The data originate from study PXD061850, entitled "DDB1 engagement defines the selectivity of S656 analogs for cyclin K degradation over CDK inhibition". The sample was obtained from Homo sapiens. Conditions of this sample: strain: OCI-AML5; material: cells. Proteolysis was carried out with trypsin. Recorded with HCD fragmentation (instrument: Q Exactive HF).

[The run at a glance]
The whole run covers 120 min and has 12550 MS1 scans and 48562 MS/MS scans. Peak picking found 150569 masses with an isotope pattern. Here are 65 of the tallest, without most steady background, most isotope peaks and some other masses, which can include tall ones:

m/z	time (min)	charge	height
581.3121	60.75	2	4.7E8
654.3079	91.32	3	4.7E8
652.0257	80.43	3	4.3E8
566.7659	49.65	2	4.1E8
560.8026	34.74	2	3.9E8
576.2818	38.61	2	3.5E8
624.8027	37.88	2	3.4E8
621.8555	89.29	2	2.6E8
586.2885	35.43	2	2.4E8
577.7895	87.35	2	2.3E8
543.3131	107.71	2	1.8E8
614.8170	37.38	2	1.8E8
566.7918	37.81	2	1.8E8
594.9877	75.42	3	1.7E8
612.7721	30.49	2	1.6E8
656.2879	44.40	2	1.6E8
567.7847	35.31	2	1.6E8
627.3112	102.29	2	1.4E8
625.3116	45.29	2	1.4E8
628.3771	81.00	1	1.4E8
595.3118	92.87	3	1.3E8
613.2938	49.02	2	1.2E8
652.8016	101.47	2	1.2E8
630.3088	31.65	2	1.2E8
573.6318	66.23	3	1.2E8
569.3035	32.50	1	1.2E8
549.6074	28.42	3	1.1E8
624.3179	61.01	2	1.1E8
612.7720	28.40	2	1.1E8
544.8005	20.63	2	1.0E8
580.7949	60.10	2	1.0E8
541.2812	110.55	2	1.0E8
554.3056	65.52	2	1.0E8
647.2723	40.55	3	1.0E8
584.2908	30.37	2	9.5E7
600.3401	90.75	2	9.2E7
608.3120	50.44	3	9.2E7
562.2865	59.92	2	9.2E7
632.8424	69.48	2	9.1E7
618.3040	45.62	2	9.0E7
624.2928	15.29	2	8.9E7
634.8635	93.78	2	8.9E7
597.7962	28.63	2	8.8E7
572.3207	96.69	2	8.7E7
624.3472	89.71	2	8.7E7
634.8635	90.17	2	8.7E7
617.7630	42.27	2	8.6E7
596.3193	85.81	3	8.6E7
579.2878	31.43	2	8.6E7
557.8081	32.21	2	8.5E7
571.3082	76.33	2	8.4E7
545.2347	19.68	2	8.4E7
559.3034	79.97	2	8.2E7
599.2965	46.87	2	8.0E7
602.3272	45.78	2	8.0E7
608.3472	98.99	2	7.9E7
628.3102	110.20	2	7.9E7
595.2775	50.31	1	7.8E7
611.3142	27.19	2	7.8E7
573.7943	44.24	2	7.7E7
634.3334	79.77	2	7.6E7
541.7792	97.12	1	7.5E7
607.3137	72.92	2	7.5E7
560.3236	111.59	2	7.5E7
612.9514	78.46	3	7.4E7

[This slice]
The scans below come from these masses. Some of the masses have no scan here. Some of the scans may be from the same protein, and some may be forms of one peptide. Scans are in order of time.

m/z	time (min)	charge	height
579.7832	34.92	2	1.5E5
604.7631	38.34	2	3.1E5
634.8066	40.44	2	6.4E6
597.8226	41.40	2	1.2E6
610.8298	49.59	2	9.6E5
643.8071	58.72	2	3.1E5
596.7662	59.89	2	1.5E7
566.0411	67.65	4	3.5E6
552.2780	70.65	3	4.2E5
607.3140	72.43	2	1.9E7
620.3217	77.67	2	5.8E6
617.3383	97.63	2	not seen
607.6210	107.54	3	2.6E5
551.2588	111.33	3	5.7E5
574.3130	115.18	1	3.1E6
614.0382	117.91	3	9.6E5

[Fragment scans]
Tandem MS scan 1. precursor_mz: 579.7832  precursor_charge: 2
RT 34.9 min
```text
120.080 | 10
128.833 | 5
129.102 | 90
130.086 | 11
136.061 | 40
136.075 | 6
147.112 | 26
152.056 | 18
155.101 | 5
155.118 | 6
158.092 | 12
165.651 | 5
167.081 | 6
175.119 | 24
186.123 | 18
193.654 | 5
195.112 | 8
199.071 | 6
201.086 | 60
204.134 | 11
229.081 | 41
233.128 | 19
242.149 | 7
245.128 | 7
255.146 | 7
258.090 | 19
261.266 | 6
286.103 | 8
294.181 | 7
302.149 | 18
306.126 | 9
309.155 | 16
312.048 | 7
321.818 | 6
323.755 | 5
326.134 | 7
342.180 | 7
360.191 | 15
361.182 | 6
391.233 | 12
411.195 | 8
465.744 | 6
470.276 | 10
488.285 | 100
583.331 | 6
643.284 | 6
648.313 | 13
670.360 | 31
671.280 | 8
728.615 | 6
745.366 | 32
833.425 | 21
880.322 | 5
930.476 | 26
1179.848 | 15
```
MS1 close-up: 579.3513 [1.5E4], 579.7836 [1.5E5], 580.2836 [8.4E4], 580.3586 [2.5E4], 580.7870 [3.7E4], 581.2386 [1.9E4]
What each peak is: {"y1": 147.112, "y2": 294.181, "y3": 391.233, "y4": 488.285, "y5": 648.313, "y6": 745.366, "y8": 930.476, "y8²⁺": 465.744, "b2": 229.081, "b3": 286.103, "b6": 671.280, "y1-H2O": 129.102, "y1-NH3": 130.086, "y4-H2O": 470.276, "a2": 201.086, "a6": 643.284, "int(GK)": 186.123, "int(PP)": 195.112, "int(PF)": 245.128, "int(PC[Carbamidomethyl])": 258.090, "int(PPF)": 342.180, "immonium F": 120.080}
Possible sequences:
1. [Delta:H(2)C(2)]-SDGKPC[Carbamidomethyl]PPFK (medium, 80%)
2. something else (very low, 20%)

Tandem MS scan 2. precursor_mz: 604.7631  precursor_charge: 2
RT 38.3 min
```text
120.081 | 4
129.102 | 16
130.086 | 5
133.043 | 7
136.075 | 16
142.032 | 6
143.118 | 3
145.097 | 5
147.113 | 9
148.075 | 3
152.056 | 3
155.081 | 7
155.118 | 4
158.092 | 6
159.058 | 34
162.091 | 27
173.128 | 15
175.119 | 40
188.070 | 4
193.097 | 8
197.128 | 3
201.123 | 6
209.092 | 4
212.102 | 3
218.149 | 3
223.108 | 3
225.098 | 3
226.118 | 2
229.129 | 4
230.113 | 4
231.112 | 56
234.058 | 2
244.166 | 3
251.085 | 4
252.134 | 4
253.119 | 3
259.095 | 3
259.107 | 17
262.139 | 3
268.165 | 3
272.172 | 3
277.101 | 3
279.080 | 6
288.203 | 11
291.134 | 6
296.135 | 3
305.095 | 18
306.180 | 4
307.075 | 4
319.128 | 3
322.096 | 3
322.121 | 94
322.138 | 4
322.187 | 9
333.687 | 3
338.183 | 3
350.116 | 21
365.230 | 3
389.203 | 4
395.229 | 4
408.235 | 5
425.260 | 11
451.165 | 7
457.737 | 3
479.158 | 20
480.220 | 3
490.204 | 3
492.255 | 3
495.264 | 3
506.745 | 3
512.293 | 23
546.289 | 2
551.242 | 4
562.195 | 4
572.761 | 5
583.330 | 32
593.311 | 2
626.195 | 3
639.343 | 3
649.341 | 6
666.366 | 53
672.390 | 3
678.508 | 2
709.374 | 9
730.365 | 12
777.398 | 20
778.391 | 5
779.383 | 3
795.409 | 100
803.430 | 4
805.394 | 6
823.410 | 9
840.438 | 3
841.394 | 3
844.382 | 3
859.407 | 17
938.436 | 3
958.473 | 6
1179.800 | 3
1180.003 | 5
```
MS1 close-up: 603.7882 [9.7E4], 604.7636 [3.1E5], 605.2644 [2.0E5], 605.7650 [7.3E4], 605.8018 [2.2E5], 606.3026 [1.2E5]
What each peak is: {"y1": 175.119, "y2": 288.203, "y3": 425.260, "y4": 512.293, "y5": 583.330, "y6": 730.365, "y7": 859.407, "b2": 350.116, "b3": 479.158, "b4": 626.195, "y1-NH3": 158.092, "y3-NH3": 408.235, "y4-NH3": 495.264, "y6-CH4SO": 666.366, "y7-CH4SO": 795.409, "y7-H2O": 841.394, "y8-CH4SO": 958.473, "b4-CH4SO": 562.195, "a1": 159.058, "a2": 322.121, "a3": 451.165, "precursor-CH4SO²⁺": 572.761, "int(ASH)": 296.135, "int(SHL)": 338.183, "immonium C(cam)": 133.043, "immonium Y": 136.075}
Possible sequences:
1. [Delta:H(2)C(2)]-C[Carbamidomethyl]YEM[Oxidation]ASHLR (fairly high, 90%)

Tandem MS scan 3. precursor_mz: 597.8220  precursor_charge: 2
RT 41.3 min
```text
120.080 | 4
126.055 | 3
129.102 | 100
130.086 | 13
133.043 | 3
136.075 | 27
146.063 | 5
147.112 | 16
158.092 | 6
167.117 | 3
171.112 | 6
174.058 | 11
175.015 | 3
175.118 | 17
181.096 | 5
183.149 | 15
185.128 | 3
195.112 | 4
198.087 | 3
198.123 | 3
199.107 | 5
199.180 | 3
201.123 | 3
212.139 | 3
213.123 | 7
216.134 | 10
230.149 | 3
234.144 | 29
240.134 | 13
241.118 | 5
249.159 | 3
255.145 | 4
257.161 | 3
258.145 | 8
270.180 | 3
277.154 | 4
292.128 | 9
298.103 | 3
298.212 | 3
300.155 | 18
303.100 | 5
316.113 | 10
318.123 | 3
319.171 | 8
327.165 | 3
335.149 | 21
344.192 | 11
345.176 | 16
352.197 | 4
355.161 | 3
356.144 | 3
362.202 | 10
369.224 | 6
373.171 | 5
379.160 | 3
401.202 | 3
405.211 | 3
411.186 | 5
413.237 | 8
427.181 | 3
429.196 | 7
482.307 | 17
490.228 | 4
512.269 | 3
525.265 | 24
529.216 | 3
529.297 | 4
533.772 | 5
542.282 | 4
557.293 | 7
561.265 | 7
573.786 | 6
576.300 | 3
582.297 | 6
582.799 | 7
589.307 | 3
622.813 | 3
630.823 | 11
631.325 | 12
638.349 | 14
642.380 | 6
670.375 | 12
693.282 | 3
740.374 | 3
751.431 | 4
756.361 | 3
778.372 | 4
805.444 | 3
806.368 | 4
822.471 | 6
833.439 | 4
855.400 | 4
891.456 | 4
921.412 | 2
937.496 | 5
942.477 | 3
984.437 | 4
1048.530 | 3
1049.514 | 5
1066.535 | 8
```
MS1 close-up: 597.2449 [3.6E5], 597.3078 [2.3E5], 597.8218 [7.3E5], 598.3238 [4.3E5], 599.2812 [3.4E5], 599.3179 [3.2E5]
What each peak is: {"y1": 147.112, "y2": 234.144, "y3": 362.202, "y4": 525.265, "y5": 638.349, "y6": 751.431, "y7": 822.471, "y8": 937.496, "y9": 1066.535, "y9²⁺": 533.772, "b2": 258.145, "b3": 373.171, "b5": 557.293, "b6": 670.375, "b7": 833.439, "b9": 1048.530, "y1-H2O": 129.102, "y1-NH3": 130.086, "y2-H2O": 216.134, "y3-H2O": 344.192, "y7-NH3": 805.444, "y9-NH3": 1049.514, "b2-H2O": 240.134, "b2-NH3": 241.118, "b3-H2O": 355.161, "b3-NH3": 356.144, "b4-NH3": 427.181, "a2": 230.149, "a3": 345.176, "a5": 529.297, "a6": 642.380, "precursor-NH3²⁺": 589.307, "int(EDA-H2O)": 298.103, "int(ALL)": 298.212, "int(DAL)": 300.155, "int(EDA)": 316.113, "int(YQS)": 379.160, "int(LYQ)": 405.211, "int(DALL)": 413.237, "int(EDAL)": 429.196, "immonium Y": 136.075}
Possible sequences:
1. KEDALLYQSK (high, 99%)

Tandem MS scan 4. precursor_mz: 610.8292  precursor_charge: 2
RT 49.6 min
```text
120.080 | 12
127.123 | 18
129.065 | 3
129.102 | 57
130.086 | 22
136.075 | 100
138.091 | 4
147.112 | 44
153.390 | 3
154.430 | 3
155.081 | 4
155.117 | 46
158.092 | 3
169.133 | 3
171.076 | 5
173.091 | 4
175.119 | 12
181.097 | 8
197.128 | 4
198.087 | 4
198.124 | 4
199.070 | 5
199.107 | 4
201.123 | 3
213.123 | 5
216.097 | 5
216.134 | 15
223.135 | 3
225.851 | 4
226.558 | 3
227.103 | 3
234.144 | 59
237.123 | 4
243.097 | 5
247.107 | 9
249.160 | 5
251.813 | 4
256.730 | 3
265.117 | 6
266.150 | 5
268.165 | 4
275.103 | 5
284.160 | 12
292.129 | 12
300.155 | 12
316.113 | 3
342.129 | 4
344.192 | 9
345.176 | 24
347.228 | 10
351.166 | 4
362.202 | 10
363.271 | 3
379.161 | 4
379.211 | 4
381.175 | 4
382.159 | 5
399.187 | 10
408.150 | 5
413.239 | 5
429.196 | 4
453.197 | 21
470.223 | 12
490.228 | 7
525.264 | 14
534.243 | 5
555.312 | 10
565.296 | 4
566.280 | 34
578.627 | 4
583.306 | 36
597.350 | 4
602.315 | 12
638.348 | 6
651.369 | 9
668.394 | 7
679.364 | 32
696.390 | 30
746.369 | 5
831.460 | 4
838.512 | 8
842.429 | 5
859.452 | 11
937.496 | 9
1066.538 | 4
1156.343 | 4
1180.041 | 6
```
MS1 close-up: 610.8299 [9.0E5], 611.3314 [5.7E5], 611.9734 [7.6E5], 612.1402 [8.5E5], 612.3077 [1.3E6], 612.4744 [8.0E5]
Relative to scan 3, this peptide measures about 26.01 Da heavier. Shared peaks include scan 3's y1, y2, y3, y4, y5, y8 and y9. Shifted by that mass: that scan's b2 to 284.160, b3 to 399.187, b5 to 583.306, b6 to 696.390, b7 to 859.452.
What each peak is: {"y1": 147.112, "y2": 234.144, "y3": 362.202, "y4": 525.264, "y5": 638.348, "y8": 937.496, "y9": 1066.538, "b1": 155.117, "b2": 284.160, "b3": 399.187, "b4": 470.223, "b5": 583.306, "b6": 696.390, "b7": 859.452, "y1-H2O": 129.102, "y1-NH3": 130.086, "y2-H2O": 216.134, "y3-H2O": 344.192, "y3-NH3": 345.176, "b2-H2O": 266.150, "b3-H2O": 381.175, "b3-NH3": 382.159, "b4-NH3": 453.197, "b5-H2O": 565.296, "b5-NH3": 566.280, "b6-NH3": 679.364, "b7-NH3": 842.429, "a1": 127.123, "a5": 555.312, "a6": 668.394, "a7": 831.460, "precursor-NH3²⁺": 602.315, "int(QS-H2O)": 198.087, "int(QS)": 216.097, "int(YQ)": 292.129, "int(DAL)": 300.155, "int(EDA)": 316.113, "int(YQS)": 379.161, "int(DALL)": 413.239, "int(EDAL)": 429.196, "immonium Y": 136.075}
Possible sequences:
1. [Delta:H(2)C(2)]-KEDALLYQSK (fairly high, 90%)

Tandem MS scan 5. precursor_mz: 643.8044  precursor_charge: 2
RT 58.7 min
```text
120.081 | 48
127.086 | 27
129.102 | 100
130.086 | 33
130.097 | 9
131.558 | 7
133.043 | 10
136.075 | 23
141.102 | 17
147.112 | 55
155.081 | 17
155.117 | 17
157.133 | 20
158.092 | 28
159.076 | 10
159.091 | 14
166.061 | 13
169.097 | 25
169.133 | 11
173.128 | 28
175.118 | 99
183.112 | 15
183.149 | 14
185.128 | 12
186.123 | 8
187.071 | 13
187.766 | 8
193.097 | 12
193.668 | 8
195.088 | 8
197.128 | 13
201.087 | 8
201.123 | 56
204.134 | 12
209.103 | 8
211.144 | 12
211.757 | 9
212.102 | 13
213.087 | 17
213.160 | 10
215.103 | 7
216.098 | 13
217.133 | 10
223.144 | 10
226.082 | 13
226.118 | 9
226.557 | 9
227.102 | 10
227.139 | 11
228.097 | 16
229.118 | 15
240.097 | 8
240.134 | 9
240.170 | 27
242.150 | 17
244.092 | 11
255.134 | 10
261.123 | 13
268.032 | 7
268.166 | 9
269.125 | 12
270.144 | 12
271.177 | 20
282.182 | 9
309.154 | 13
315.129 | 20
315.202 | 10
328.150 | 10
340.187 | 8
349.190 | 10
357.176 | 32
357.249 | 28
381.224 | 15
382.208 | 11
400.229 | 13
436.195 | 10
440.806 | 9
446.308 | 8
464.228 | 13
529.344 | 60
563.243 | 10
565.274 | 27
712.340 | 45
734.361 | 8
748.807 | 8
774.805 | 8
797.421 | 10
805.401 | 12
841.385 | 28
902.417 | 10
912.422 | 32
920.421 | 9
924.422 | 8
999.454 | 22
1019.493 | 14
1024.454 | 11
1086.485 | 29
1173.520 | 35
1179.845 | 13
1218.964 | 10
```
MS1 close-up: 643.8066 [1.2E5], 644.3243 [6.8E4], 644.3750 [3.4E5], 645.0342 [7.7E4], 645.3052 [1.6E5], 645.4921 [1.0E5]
What each peak is: {"y1": 175.118, "y4": 464.228, "y5": 565.274, "y6": 712.340, "y7": 841.385, "y8": 912.422, "y9": 999.454, "y10": 1086.485, "y11": 1173.520, "b2": 201.123, "y1-NH3": 158.092, "b2-H2O": 183.112, "b3-H2O": 270.144, "b4-H2O": 357.176, "a2": 173.128, "immonium F": 120.081}
Possible sequences:
1. LSSSAEFTGMTR (high, 99%)

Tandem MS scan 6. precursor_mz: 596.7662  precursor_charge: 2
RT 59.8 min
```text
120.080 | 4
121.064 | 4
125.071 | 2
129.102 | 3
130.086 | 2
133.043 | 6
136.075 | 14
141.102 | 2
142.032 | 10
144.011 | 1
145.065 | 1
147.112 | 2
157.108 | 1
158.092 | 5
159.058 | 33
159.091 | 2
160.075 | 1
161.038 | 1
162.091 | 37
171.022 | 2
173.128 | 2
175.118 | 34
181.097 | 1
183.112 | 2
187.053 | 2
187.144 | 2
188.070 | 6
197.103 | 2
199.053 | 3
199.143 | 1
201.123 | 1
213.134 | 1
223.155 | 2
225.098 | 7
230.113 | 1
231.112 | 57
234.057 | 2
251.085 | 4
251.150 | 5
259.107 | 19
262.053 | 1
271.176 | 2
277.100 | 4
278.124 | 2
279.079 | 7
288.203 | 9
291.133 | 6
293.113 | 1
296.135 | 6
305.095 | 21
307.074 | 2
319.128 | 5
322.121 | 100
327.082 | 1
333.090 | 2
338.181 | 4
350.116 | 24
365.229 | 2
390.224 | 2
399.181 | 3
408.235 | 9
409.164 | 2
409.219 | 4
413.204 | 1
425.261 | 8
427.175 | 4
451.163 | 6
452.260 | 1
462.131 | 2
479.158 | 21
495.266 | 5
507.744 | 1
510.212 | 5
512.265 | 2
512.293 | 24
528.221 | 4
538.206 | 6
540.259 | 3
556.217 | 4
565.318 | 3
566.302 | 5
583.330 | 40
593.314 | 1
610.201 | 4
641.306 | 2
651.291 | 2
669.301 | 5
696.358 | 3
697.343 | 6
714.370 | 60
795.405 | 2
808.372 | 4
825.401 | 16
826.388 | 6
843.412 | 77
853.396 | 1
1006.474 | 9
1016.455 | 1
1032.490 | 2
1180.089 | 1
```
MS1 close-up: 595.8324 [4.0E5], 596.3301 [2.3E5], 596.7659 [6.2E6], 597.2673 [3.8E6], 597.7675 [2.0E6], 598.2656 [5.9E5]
Against scan 2, this peptide measures about 15.99 Da lighter. Shared peaks include scan 2's b2, b3, y1, y2, y3, y4 and y5. Shifted by that mass: that scan's b4 to 610.201, y6 to 714.370, y7 to 843.412.
What each peak is: {"y1": 175.118, "y2": 288.203, "y3": 425.261, "y4": 512.293, "y5": 583.330, "y6": 714.370, "y7": 843.412, "y8": 1006.474, "b1": 187.053, "b2": 350.116, "b3": 479.158, "b4": 610.201, "y1-H2O": 157.108, "y1-NH3": 158.092, "y2-NH3": 271.176, "y3-NH3": 408.235, "y4-NH3": 495.266, "y5-H2O": 565.318, "y5-NH3": 566.302, "y6-H2O": 696.358, "y6-NH3": 697.343, "y7-H2O": 825.401, "y7-NH3": 826.388, "y7-H2O²⁺": 413.204, "a1": 159.058, "a2": 322.121, "a3": 451.163, "int(SH-CO)": 197.103, "int(HL-CO)": 223.155, "int(SH)": 225.098, "int(HL)": 251.150, "int(ASH-H2O)": 278.124, "int(YE)": 293.113, "int(ASH)": 296.135, "int(SHL)": 338.181, "int(ASHL)": 409.219, "int(MASH)": 427.175, "immonium C(cam)": 133.043, "immonium Y": 136.075}
Possible sequences:
1. [Delta:H(2)C(2)]-C[Carbamidomethyl]YEMASHLR (fairly high, 85%)
2. something else (very low, 15%)

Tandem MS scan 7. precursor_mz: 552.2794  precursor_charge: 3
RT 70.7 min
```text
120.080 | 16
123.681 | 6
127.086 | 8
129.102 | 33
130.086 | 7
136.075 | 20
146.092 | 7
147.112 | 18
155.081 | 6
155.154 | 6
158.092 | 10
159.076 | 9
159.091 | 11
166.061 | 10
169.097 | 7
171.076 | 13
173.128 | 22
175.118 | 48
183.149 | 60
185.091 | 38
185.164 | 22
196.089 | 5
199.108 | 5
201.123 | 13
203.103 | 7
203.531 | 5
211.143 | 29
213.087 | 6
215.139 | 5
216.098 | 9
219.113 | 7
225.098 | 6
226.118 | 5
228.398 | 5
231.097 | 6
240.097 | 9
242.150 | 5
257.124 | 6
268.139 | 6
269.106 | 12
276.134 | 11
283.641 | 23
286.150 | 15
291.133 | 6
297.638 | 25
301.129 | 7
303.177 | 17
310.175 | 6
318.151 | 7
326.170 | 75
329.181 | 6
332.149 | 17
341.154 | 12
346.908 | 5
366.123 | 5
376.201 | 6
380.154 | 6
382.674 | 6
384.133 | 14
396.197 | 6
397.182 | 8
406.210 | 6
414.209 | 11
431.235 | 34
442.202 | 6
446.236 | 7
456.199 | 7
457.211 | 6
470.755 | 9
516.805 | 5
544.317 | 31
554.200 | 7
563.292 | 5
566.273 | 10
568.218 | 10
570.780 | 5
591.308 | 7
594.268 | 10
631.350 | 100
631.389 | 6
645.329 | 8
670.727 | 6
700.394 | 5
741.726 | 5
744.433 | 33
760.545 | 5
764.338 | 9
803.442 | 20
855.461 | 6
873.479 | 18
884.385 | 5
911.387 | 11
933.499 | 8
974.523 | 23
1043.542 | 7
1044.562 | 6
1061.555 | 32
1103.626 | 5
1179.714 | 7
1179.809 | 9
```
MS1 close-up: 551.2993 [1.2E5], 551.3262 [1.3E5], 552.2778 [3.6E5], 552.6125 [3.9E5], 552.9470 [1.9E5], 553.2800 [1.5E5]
What each peak is: {"y1": 175.118, "y2": 303.177, "y3": 431.235, "y4": 544.317, "y5": 631.350, "y6": 744.433, "y7": 873.479, "y8": 974.523, "y9": 1061.555, "b2": 211.143, "b3": 326.170, "b4": 457.211, "b5": 594.268, "b5²⁺": 297.638, "b6²⁺": 341.154, "b8": 911.387, "b8²⁺": 456.199, "y1-NH3": 158.092, "y2-NH3": 286.150, "y3-NH3": 414.209, "y7-H2O": 855.461, "y9-H2O": 1043.542, "b6-H2O²⁺": 332.149, "b7-H2O": 764.338, "b7-H2O²⁺": 382.674, "a2": 183.149, "a5": 566.273, "int(IS-CO)": 173.128, "int(IS)": 201.123, "int(TE-CO)": 203.103, "int(TE-H2O)": 213.087, "int(HS)": 225.098, "int(TE)": 231.097, "int(LQ)": 242.150, "int(QQ)": 257.124, "int(MH)": 269.106, "int(SLQ)": 329.181, "int(DMH)": 384.133}
Possible sequences:
1. [Delta:H(2)C(2)]-LADMHSTEISLQQR (fairly high, 90%)

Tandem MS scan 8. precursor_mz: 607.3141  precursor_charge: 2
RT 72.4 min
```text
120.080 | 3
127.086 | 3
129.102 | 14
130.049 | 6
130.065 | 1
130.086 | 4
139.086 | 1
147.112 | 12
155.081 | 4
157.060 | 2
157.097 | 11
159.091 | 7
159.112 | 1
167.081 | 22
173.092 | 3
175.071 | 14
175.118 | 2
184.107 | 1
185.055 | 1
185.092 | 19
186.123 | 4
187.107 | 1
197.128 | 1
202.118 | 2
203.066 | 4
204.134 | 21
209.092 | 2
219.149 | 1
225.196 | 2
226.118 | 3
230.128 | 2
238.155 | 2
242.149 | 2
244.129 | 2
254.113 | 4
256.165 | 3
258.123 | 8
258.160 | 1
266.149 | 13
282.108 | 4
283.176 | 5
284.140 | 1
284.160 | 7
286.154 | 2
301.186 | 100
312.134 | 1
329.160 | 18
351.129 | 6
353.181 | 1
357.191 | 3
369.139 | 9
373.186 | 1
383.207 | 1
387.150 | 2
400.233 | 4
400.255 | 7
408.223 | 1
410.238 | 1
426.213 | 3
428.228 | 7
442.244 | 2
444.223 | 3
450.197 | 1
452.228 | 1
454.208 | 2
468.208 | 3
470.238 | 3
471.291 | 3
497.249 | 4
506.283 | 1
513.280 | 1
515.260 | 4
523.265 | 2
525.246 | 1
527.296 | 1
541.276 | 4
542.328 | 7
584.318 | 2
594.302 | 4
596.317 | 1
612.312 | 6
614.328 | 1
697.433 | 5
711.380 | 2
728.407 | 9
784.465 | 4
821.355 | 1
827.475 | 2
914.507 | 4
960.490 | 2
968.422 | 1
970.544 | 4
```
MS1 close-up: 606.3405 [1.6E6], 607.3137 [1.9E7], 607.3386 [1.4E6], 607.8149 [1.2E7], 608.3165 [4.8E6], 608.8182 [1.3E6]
What each peak is: {"y1": 147.112, "y2": 204.134, "y3": 301.186, "y4": 400.255, "y5": 471.291, "y6": 542.328, "y7": 728.407, "y8": 827.475, "y9": 914.507, "y10²⁺": 506.283, "b2": 203.066, "b4": 387.150, "y1-H2O": 129.102, "y1-NH3": 130.086, "y2-H2O": 186.123, "y2-NH3": 187.107, "y3-H2O": 283.176, "y3-NH3": 284.160, "y7-NH3": 711.380, "b2-H2O": 185.055, "b3-H2O": 282.108, "b4-H2O": 369.139, "b5-H2O": 468.208, "a2": 175.071, "int(PG-CO)": 127.086, "int(PG)": 155.081, "int(SP-CO)": 157.097, "int(SP-H2O)": 167.081, "int(SP)": 185.092, "int(VP)": 197.128, "int(WA-CO)": 230.128, "int(AAV)": 242.149, "int(WA)": 258.123, "int(VW-CO)": 258.160, "int(VW)": 286.154, "int(WAA)": 329.160, "int(VWA)": 357.191, "int(SVW)": 373.186, "int(VWAA)": 428.228, "int(SVWA)": 444.223, "int(PSVW)": 470.238, "int(PSVWA)": 541.276, "int(PSVWAA)": 612.312, "immonium W": 159.091}
Possible sequences:
1. DSPSVWAAVPGK (high, 99%)

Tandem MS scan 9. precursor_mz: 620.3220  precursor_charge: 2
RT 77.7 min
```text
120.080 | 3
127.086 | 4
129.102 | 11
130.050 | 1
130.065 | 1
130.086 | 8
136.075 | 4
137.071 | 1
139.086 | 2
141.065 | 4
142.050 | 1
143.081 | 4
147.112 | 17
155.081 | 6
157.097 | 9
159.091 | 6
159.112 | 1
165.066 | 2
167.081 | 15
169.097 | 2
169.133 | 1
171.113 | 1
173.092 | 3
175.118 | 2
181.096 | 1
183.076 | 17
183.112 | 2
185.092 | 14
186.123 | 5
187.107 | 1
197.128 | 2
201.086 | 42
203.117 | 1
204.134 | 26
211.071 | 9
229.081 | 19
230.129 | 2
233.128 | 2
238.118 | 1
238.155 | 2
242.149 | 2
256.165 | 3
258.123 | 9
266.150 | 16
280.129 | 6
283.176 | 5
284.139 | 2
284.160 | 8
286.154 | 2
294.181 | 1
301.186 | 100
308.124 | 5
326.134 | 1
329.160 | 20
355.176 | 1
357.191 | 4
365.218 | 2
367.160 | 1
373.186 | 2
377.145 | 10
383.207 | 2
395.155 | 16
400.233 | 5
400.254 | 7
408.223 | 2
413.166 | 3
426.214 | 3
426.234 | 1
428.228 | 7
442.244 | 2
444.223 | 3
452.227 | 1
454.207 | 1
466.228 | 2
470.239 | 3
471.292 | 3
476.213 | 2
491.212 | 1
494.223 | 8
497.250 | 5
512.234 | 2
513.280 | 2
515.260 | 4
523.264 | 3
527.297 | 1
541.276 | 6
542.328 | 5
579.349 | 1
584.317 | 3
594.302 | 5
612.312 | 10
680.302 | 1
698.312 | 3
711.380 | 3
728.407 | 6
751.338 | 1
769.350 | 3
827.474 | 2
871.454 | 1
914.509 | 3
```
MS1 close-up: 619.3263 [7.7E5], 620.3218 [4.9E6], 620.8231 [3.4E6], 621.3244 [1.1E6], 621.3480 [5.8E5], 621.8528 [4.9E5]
Compared with scan 8, the neutral mass is about 26.02 Da heavier. Recurring here: that scan's y2, y3, y4, y5, y6, y7, y8 and y9. Moved by the same mass: that scan's b2 to 229.081, b4 to 413.166.
What each peak is: {"y1": 147.112, "y2": 204.134, "y3": 301.186, "y4": 400.254, "y5": 471.292, "y6": 542.328, "y7": 728.407, "y8": 827.474, "y9": 914.509, "b1": 142.050, "b2": 229.081, "b3": 326.134, "b4": 413.166, "b5": 512.234, "b6": 698.312, "b7": 769.350, "y1-H2O": 129.102, "y1-NH3": 130.086, "y2-H2O": 186.123, "y2-NH3": 187.107, "y3-H2O": 283.176, "y3-NH3": 284.160, "y7-NH3": 711.380, "b2-H2O": 211.071, "b3-H2O": 308.124, "b4-H2O": 395.155, "b5-H2O": 494.223, "b6-H2O": 680.302, "b7-H2O": 751.338, "a2": 201.086, "int(PG-CO)": 127.086, "int(AA)": 143.081, "int(PG)": 155.081, "int(SP-CO)": 157.097, "int(SP-H2O)": 167.081, "int(VP-CO)": 169.133, "int(AV)": 171.113, "int(SP)": 185.092, "int(VP)": 197.128, "int(WA-CO)": 230.129, "int(AAV)": 242.149, "int(WA)": 258.123, "int(VW)": 286.154, "int(WAA)": 329.160, "int(SVW-H2O)": 355.176, "int(VWA)": 357.191, "int(SVW)": 373.186, "int(VWAA)": 428.228, "int(SVWA)": 444.223, "int(PSVW)": 470.239, "int(PSVWA)": 541.276, "int(PSVWAA)": 612.312, "immonium W": 159.091}
Possible sequences:
1. [Delta:H(2)C(2)]-DSPSVWAAVPGK (fairly high, 85%)
2. something else (very low, 15%)

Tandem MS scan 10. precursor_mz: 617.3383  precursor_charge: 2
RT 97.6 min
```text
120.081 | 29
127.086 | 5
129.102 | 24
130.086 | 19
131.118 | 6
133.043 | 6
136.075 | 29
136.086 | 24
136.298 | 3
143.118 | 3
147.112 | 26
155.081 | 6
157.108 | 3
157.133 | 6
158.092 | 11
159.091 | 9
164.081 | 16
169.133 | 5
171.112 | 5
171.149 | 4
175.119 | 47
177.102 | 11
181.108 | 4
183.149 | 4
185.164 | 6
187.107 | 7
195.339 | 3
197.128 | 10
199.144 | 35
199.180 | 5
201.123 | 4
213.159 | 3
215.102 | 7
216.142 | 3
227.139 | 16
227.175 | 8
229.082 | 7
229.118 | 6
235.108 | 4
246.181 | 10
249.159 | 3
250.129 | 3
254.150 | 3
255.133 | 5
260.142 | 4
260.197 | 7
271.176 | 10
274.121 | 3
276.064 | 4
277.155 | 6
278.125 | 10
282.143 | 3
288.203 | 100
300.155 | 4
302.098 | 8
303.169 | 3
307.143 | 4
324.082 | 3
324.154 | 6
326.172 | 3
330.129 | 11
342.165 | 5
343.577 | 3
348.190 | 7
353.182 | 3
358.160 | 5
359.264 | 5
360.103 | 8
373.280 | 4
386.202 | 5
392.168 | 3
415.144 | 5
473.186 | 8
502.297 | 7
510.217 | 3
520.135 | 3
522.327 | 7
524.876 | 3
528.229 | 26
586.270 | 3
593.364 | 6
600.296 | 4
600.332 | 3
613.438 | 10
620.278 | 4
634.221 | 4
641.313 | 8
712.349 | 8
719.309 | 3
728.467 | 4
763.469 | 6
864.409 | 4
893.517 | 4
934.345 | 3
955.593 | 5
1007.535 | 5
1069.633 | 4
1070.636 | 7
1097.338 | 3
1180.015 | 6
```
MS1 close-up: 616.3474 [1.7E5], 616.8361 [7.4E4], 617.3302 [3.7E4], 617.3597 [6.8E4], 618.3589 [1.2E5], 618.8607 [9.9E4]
What each peak is: {"y1": 147.112, "y2": 246.181, "y3": 359.264, "y4": 522.327, "y5": 593.364, "y7": 763.469, "y9": 1007.535, "b2": 227.139, "b3": 342.165, "b5": 528.229, "b6": 641.313, "b7": 712.349, "y1-H2O": 129.102, "y1-NH3": 130.086, "b3-H2O": 324.154, "b5-H2O": 510.217, "a2": 199.144, "int(EGI-H2O)": 282.143, "int(EGI)": 300.155, "int(DEG)": 302.098, "int(IAY)": 348.190, "immonium Y": 136.075}
Possible sequences:
1. [Delta:H(2)C(2)]-ISDEGIAYLVK (fairly high, 90%)

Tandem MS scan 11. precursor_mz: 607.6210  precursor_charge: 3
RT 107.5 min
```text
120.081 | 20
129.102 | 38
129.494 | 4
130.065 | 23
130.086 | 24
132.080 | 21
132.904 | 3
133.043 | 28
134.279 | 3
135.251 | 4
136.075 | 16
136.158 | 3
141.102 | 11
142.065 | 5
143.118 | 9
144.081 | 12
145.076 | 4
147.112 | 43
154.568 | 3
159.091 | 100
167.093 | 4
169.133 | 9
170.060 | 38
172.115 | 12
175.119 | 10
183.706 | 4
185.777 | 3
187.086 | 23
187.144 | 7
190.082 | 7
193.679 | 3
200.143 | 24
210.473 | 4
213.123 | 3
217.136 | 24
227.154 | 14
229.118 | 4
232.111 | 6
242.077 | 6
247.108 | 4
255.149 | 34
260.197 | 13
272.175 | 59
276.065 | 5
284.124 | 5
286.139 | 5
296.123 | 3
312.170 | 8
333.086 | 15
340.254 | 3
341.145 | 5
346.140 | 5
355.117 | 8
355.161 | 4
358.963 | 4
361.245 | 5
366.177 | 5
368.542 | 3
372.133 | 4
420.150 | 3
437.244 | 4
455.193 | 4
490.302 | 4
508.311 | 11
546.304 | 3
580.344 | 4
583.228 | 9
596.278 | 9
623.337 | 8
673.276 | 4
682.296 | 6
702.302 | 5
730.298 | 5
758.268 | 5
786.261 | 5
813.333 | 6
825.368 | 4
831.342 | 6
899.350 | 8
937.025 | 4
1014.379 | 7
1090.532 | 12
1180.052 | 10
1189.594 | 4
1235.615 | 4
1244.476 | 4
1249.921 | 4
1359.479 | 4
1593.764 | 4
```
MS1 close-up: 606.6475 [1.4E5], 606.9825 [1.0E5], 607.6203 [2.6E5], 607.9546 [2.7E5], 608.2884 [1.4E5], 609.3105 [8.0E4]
What each peak is: {"y1": 147.112, "y2": 260.197, "y3": 361.245, "y4": 508.311, "y5": 623.337, "y5²⁺": 312.170, "y7²⁺": 437.244, "y9": 1090.532, "y10": 1189.594, "y1-H2O": 129.102, "y1-NH3": 130.086, "y4-H2O": 490.302, "a2": 272.175, "int(IGD)": 286.139, "int(GDC[Carbamidomethyl])": 333.086, "int(GC[Carbamidomethyl]H)": 355.117, "int(HLD)": 366.177, "immonium F": 120.081, "immonium C(cam)": 133.043, "immonium W": 159.091}
Possible sequences:
1. WIGDC[Carbamidomethyl]VGC[Carbamidomethyl]HLDFTLK (high, 99%)

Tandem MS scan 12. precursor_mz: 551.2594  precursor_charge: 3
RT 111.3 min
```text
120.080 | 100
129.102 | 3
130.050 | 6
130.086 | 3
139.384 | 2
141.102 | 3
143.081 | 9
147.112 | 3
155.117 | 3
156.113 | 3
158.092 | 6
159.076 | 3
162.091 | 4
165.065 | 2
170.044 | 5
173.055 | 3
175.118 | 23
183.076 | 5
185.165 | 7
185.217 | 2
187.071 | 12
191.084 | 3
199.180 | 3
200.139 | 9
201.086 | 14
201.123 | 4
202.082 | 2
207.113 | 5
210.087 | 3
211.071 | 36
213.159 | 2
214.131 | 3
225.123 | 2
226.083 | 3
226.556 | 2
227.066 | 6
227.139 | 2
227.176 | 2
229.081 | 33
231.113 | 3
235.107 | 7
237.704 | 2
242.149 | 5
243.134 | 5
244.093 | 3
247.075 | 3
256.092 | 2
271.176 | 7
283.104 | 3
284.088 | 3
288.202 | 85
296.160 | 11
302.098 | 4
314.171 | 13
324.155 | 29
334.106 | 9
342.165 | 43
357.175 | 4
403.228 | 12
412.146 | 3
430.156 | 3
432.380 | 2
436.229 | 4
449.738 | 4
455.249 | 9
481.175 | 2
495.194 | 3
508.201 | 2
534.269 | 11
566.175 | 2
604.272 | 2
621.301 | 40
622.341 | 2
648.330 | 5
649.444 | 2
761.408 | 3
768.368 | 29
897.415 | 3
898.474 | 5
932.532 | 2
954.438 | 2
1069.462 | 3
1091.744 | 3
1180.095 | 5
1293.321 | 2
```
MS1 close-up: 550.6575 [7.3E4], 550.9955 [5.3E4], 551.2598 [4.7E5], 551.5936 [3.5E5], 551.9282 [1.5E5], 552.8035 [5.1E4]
What each peak is: {"y1": 175.118, "y2": 288.202, "y3": 403.228, "y4": 534.269, "y5": 621.301, "y6": 768.368, "y7": 897.415, "y8": 954.438, "y9": 1069.462, "b2": 229.081, "b3": 342.165, "b4": 455.249, "y1-NH3": 158.092, "y2-NH3": 271.176, "y5-NH3": 604.272, "b2-H2O": 211.071, "b3-H2O": 324.155, "a2": 201.086, "a3": 314.171, "int(GE-CO)": 159.076, "int(DG)": 173.055, "int(GE)": 187.071, "int(LL-CO)": 199.180, "int(SL)": 201.123, "int(FS-CO)": 207.113, "int(LL)": 227.176, "int(FS)": 235.107, "int(LQ)": 242.149, "int(QD)": 244.093, "int(MD)": 247.075, "int(DGE-H2O)": 284.088, "int(DGE)": 302.098, "int(SMD)": 334.106, "int(LQD)": 357.175, "int(QDGE)": 430.156, "int(FSMD)": 481.175, "immonium F": 120.080}
Possible sequences:
1. [Delta:H(2)C(2)]-DSLLQDGEFSMDLR (fairly high, 90%)

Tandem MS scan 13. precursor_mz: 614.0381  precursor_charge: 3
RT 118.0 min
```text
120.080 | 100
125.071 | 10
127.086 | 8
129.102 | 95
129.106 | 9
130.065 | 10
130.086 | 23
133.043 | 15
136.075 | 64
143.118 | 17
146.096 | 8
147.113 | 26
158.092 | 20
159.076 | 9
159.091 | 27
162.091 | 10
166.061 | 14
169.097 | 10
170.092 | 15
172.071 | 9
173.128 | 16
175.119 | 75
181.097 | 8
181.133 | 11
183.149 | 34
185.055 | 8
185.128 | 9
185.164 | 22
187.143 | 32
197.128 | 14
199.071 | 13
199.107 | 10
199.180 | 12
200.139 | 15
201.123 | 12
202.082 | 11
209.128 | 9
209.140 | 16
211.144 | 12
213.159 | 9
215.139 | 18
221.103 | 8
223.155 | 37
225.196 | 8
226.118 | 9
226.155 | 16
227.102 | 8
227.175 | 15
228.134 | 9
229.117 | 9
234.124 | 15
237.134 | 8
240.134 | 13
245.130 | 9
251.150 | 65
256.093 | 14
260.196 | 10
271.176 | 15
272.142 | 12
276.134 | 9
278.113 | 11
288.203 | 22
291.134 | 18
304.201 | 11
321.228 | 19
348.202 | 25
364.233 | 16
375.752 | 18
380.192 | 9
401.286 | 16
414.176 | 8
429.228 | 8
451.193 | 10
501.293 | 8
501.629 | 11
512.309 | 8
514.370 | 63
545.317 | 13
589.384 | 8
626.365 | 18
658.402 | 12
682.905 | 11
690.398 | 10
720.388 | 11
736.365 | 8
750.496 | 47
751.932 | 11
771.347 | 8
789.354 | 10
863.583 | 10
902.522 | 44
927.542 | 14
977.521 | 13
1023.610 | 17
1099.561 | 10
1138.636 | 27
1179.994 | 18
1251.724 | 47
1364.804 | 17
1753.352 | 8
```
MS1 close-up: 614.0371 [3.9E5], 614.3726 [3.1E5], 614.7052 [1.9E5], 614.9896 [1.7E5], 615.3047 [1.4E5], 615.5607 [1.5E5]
What each peak is: {"y1": 175.119, "y2": 288.203, "y3": 401.286, "y4": 514.370, "y6": 750.496, "y6²⁺": 375.752, "y7": 863.583, "y8": 1023.610, "y8²⁺": 512.309, "y9": 1138.636, "y10": 1251.724, "y10²⁺": 626.365, "y11": 1364.804, "y11²⁺": 682.905, "y12³⁺": 501.293, "b2": 226.155, "b5": 589.384, "b8": 977.521, "y1-NH3": 158.092, "y2-NH3": 271.176, "b2-NH3": 209.128, "b3-H2O": 321.228, "int(PLH)": 348.202, "int(LHL)": 364.233, "immonium C(cam)": 133.043, "y12³⁺ M+1": 501.629}
Possible sequences:
1. KPLHLLDC[Carbamidomethyl]IHVLLIR (high, 99%)

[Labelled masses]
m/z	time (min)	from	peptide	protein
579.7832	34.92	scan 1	[Delta:H(2)C(2)]-SDGKPC[Carbamidomethyl]PPFK (uncertain)	RFC4, if the peptide is right
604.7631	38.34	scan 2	[Delta:H(2)C(2)]-C[Carbamidomethyl]YEM[Oxidation]ASHLR	PFN1
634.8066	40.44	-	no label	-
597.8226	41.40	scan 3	KEDALLYQSK	EMD
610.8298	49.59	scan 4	[Delta:H(2)C(2)]-KEDALLYQSK	EMD
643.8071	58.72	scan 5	LSSSAEFTGMTR	LARS2
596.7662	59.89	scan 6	[Delta:H(2)C(2)]-C[Carbamidomethyl]YEMASHLR	PFN1
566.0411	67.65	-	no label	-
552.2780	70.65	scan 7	[Delta:H(2)C(2)]-LADMHSTEISLQQR	NUP155
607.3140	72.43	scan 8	DSPSVWAAVPGK	PFN1
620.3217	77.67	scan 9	[Delta:H(2)C(2)]-DSPSVWAAVPGK	PFN1
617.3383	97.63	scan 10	[Delta:H(2)C(2)]-ISDEGIAYLVK	RFC4
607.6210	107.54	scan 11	WIGDC[Carbamidomethyl]VGC[Carbamidomethyl]HLDFTLK	LARS2
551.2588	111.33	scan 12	[Delta:H(2)C(2)]-DSLLQDGEFSMDLR	PFN1
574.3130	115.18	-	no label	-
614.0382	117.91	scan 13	KPLHLLDC[Carbamidomethyl]IHVLLIR	NUP155

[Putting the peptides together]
- Scans 2, 6, 8, 9 and 12: 3 peptides of Profilin-1 (PFN1, P07737). These scans cover residues 27-38, 76-89 and 128-136 of its 140 residues.
- Scans 5 and 11: 2 peptides of Leucine--tRNA ligase, mitochondrial (LARS2, Q15031). These scans cover residues 272-286 and 408-419 of its 903 residues.
- Scans 7 and 13: 2 peptides of Nuclear pore complex protein Nup155 (NUP155, O75694). These scans cover residues 1101-1114 and 1319-1333 of its 1391 residues.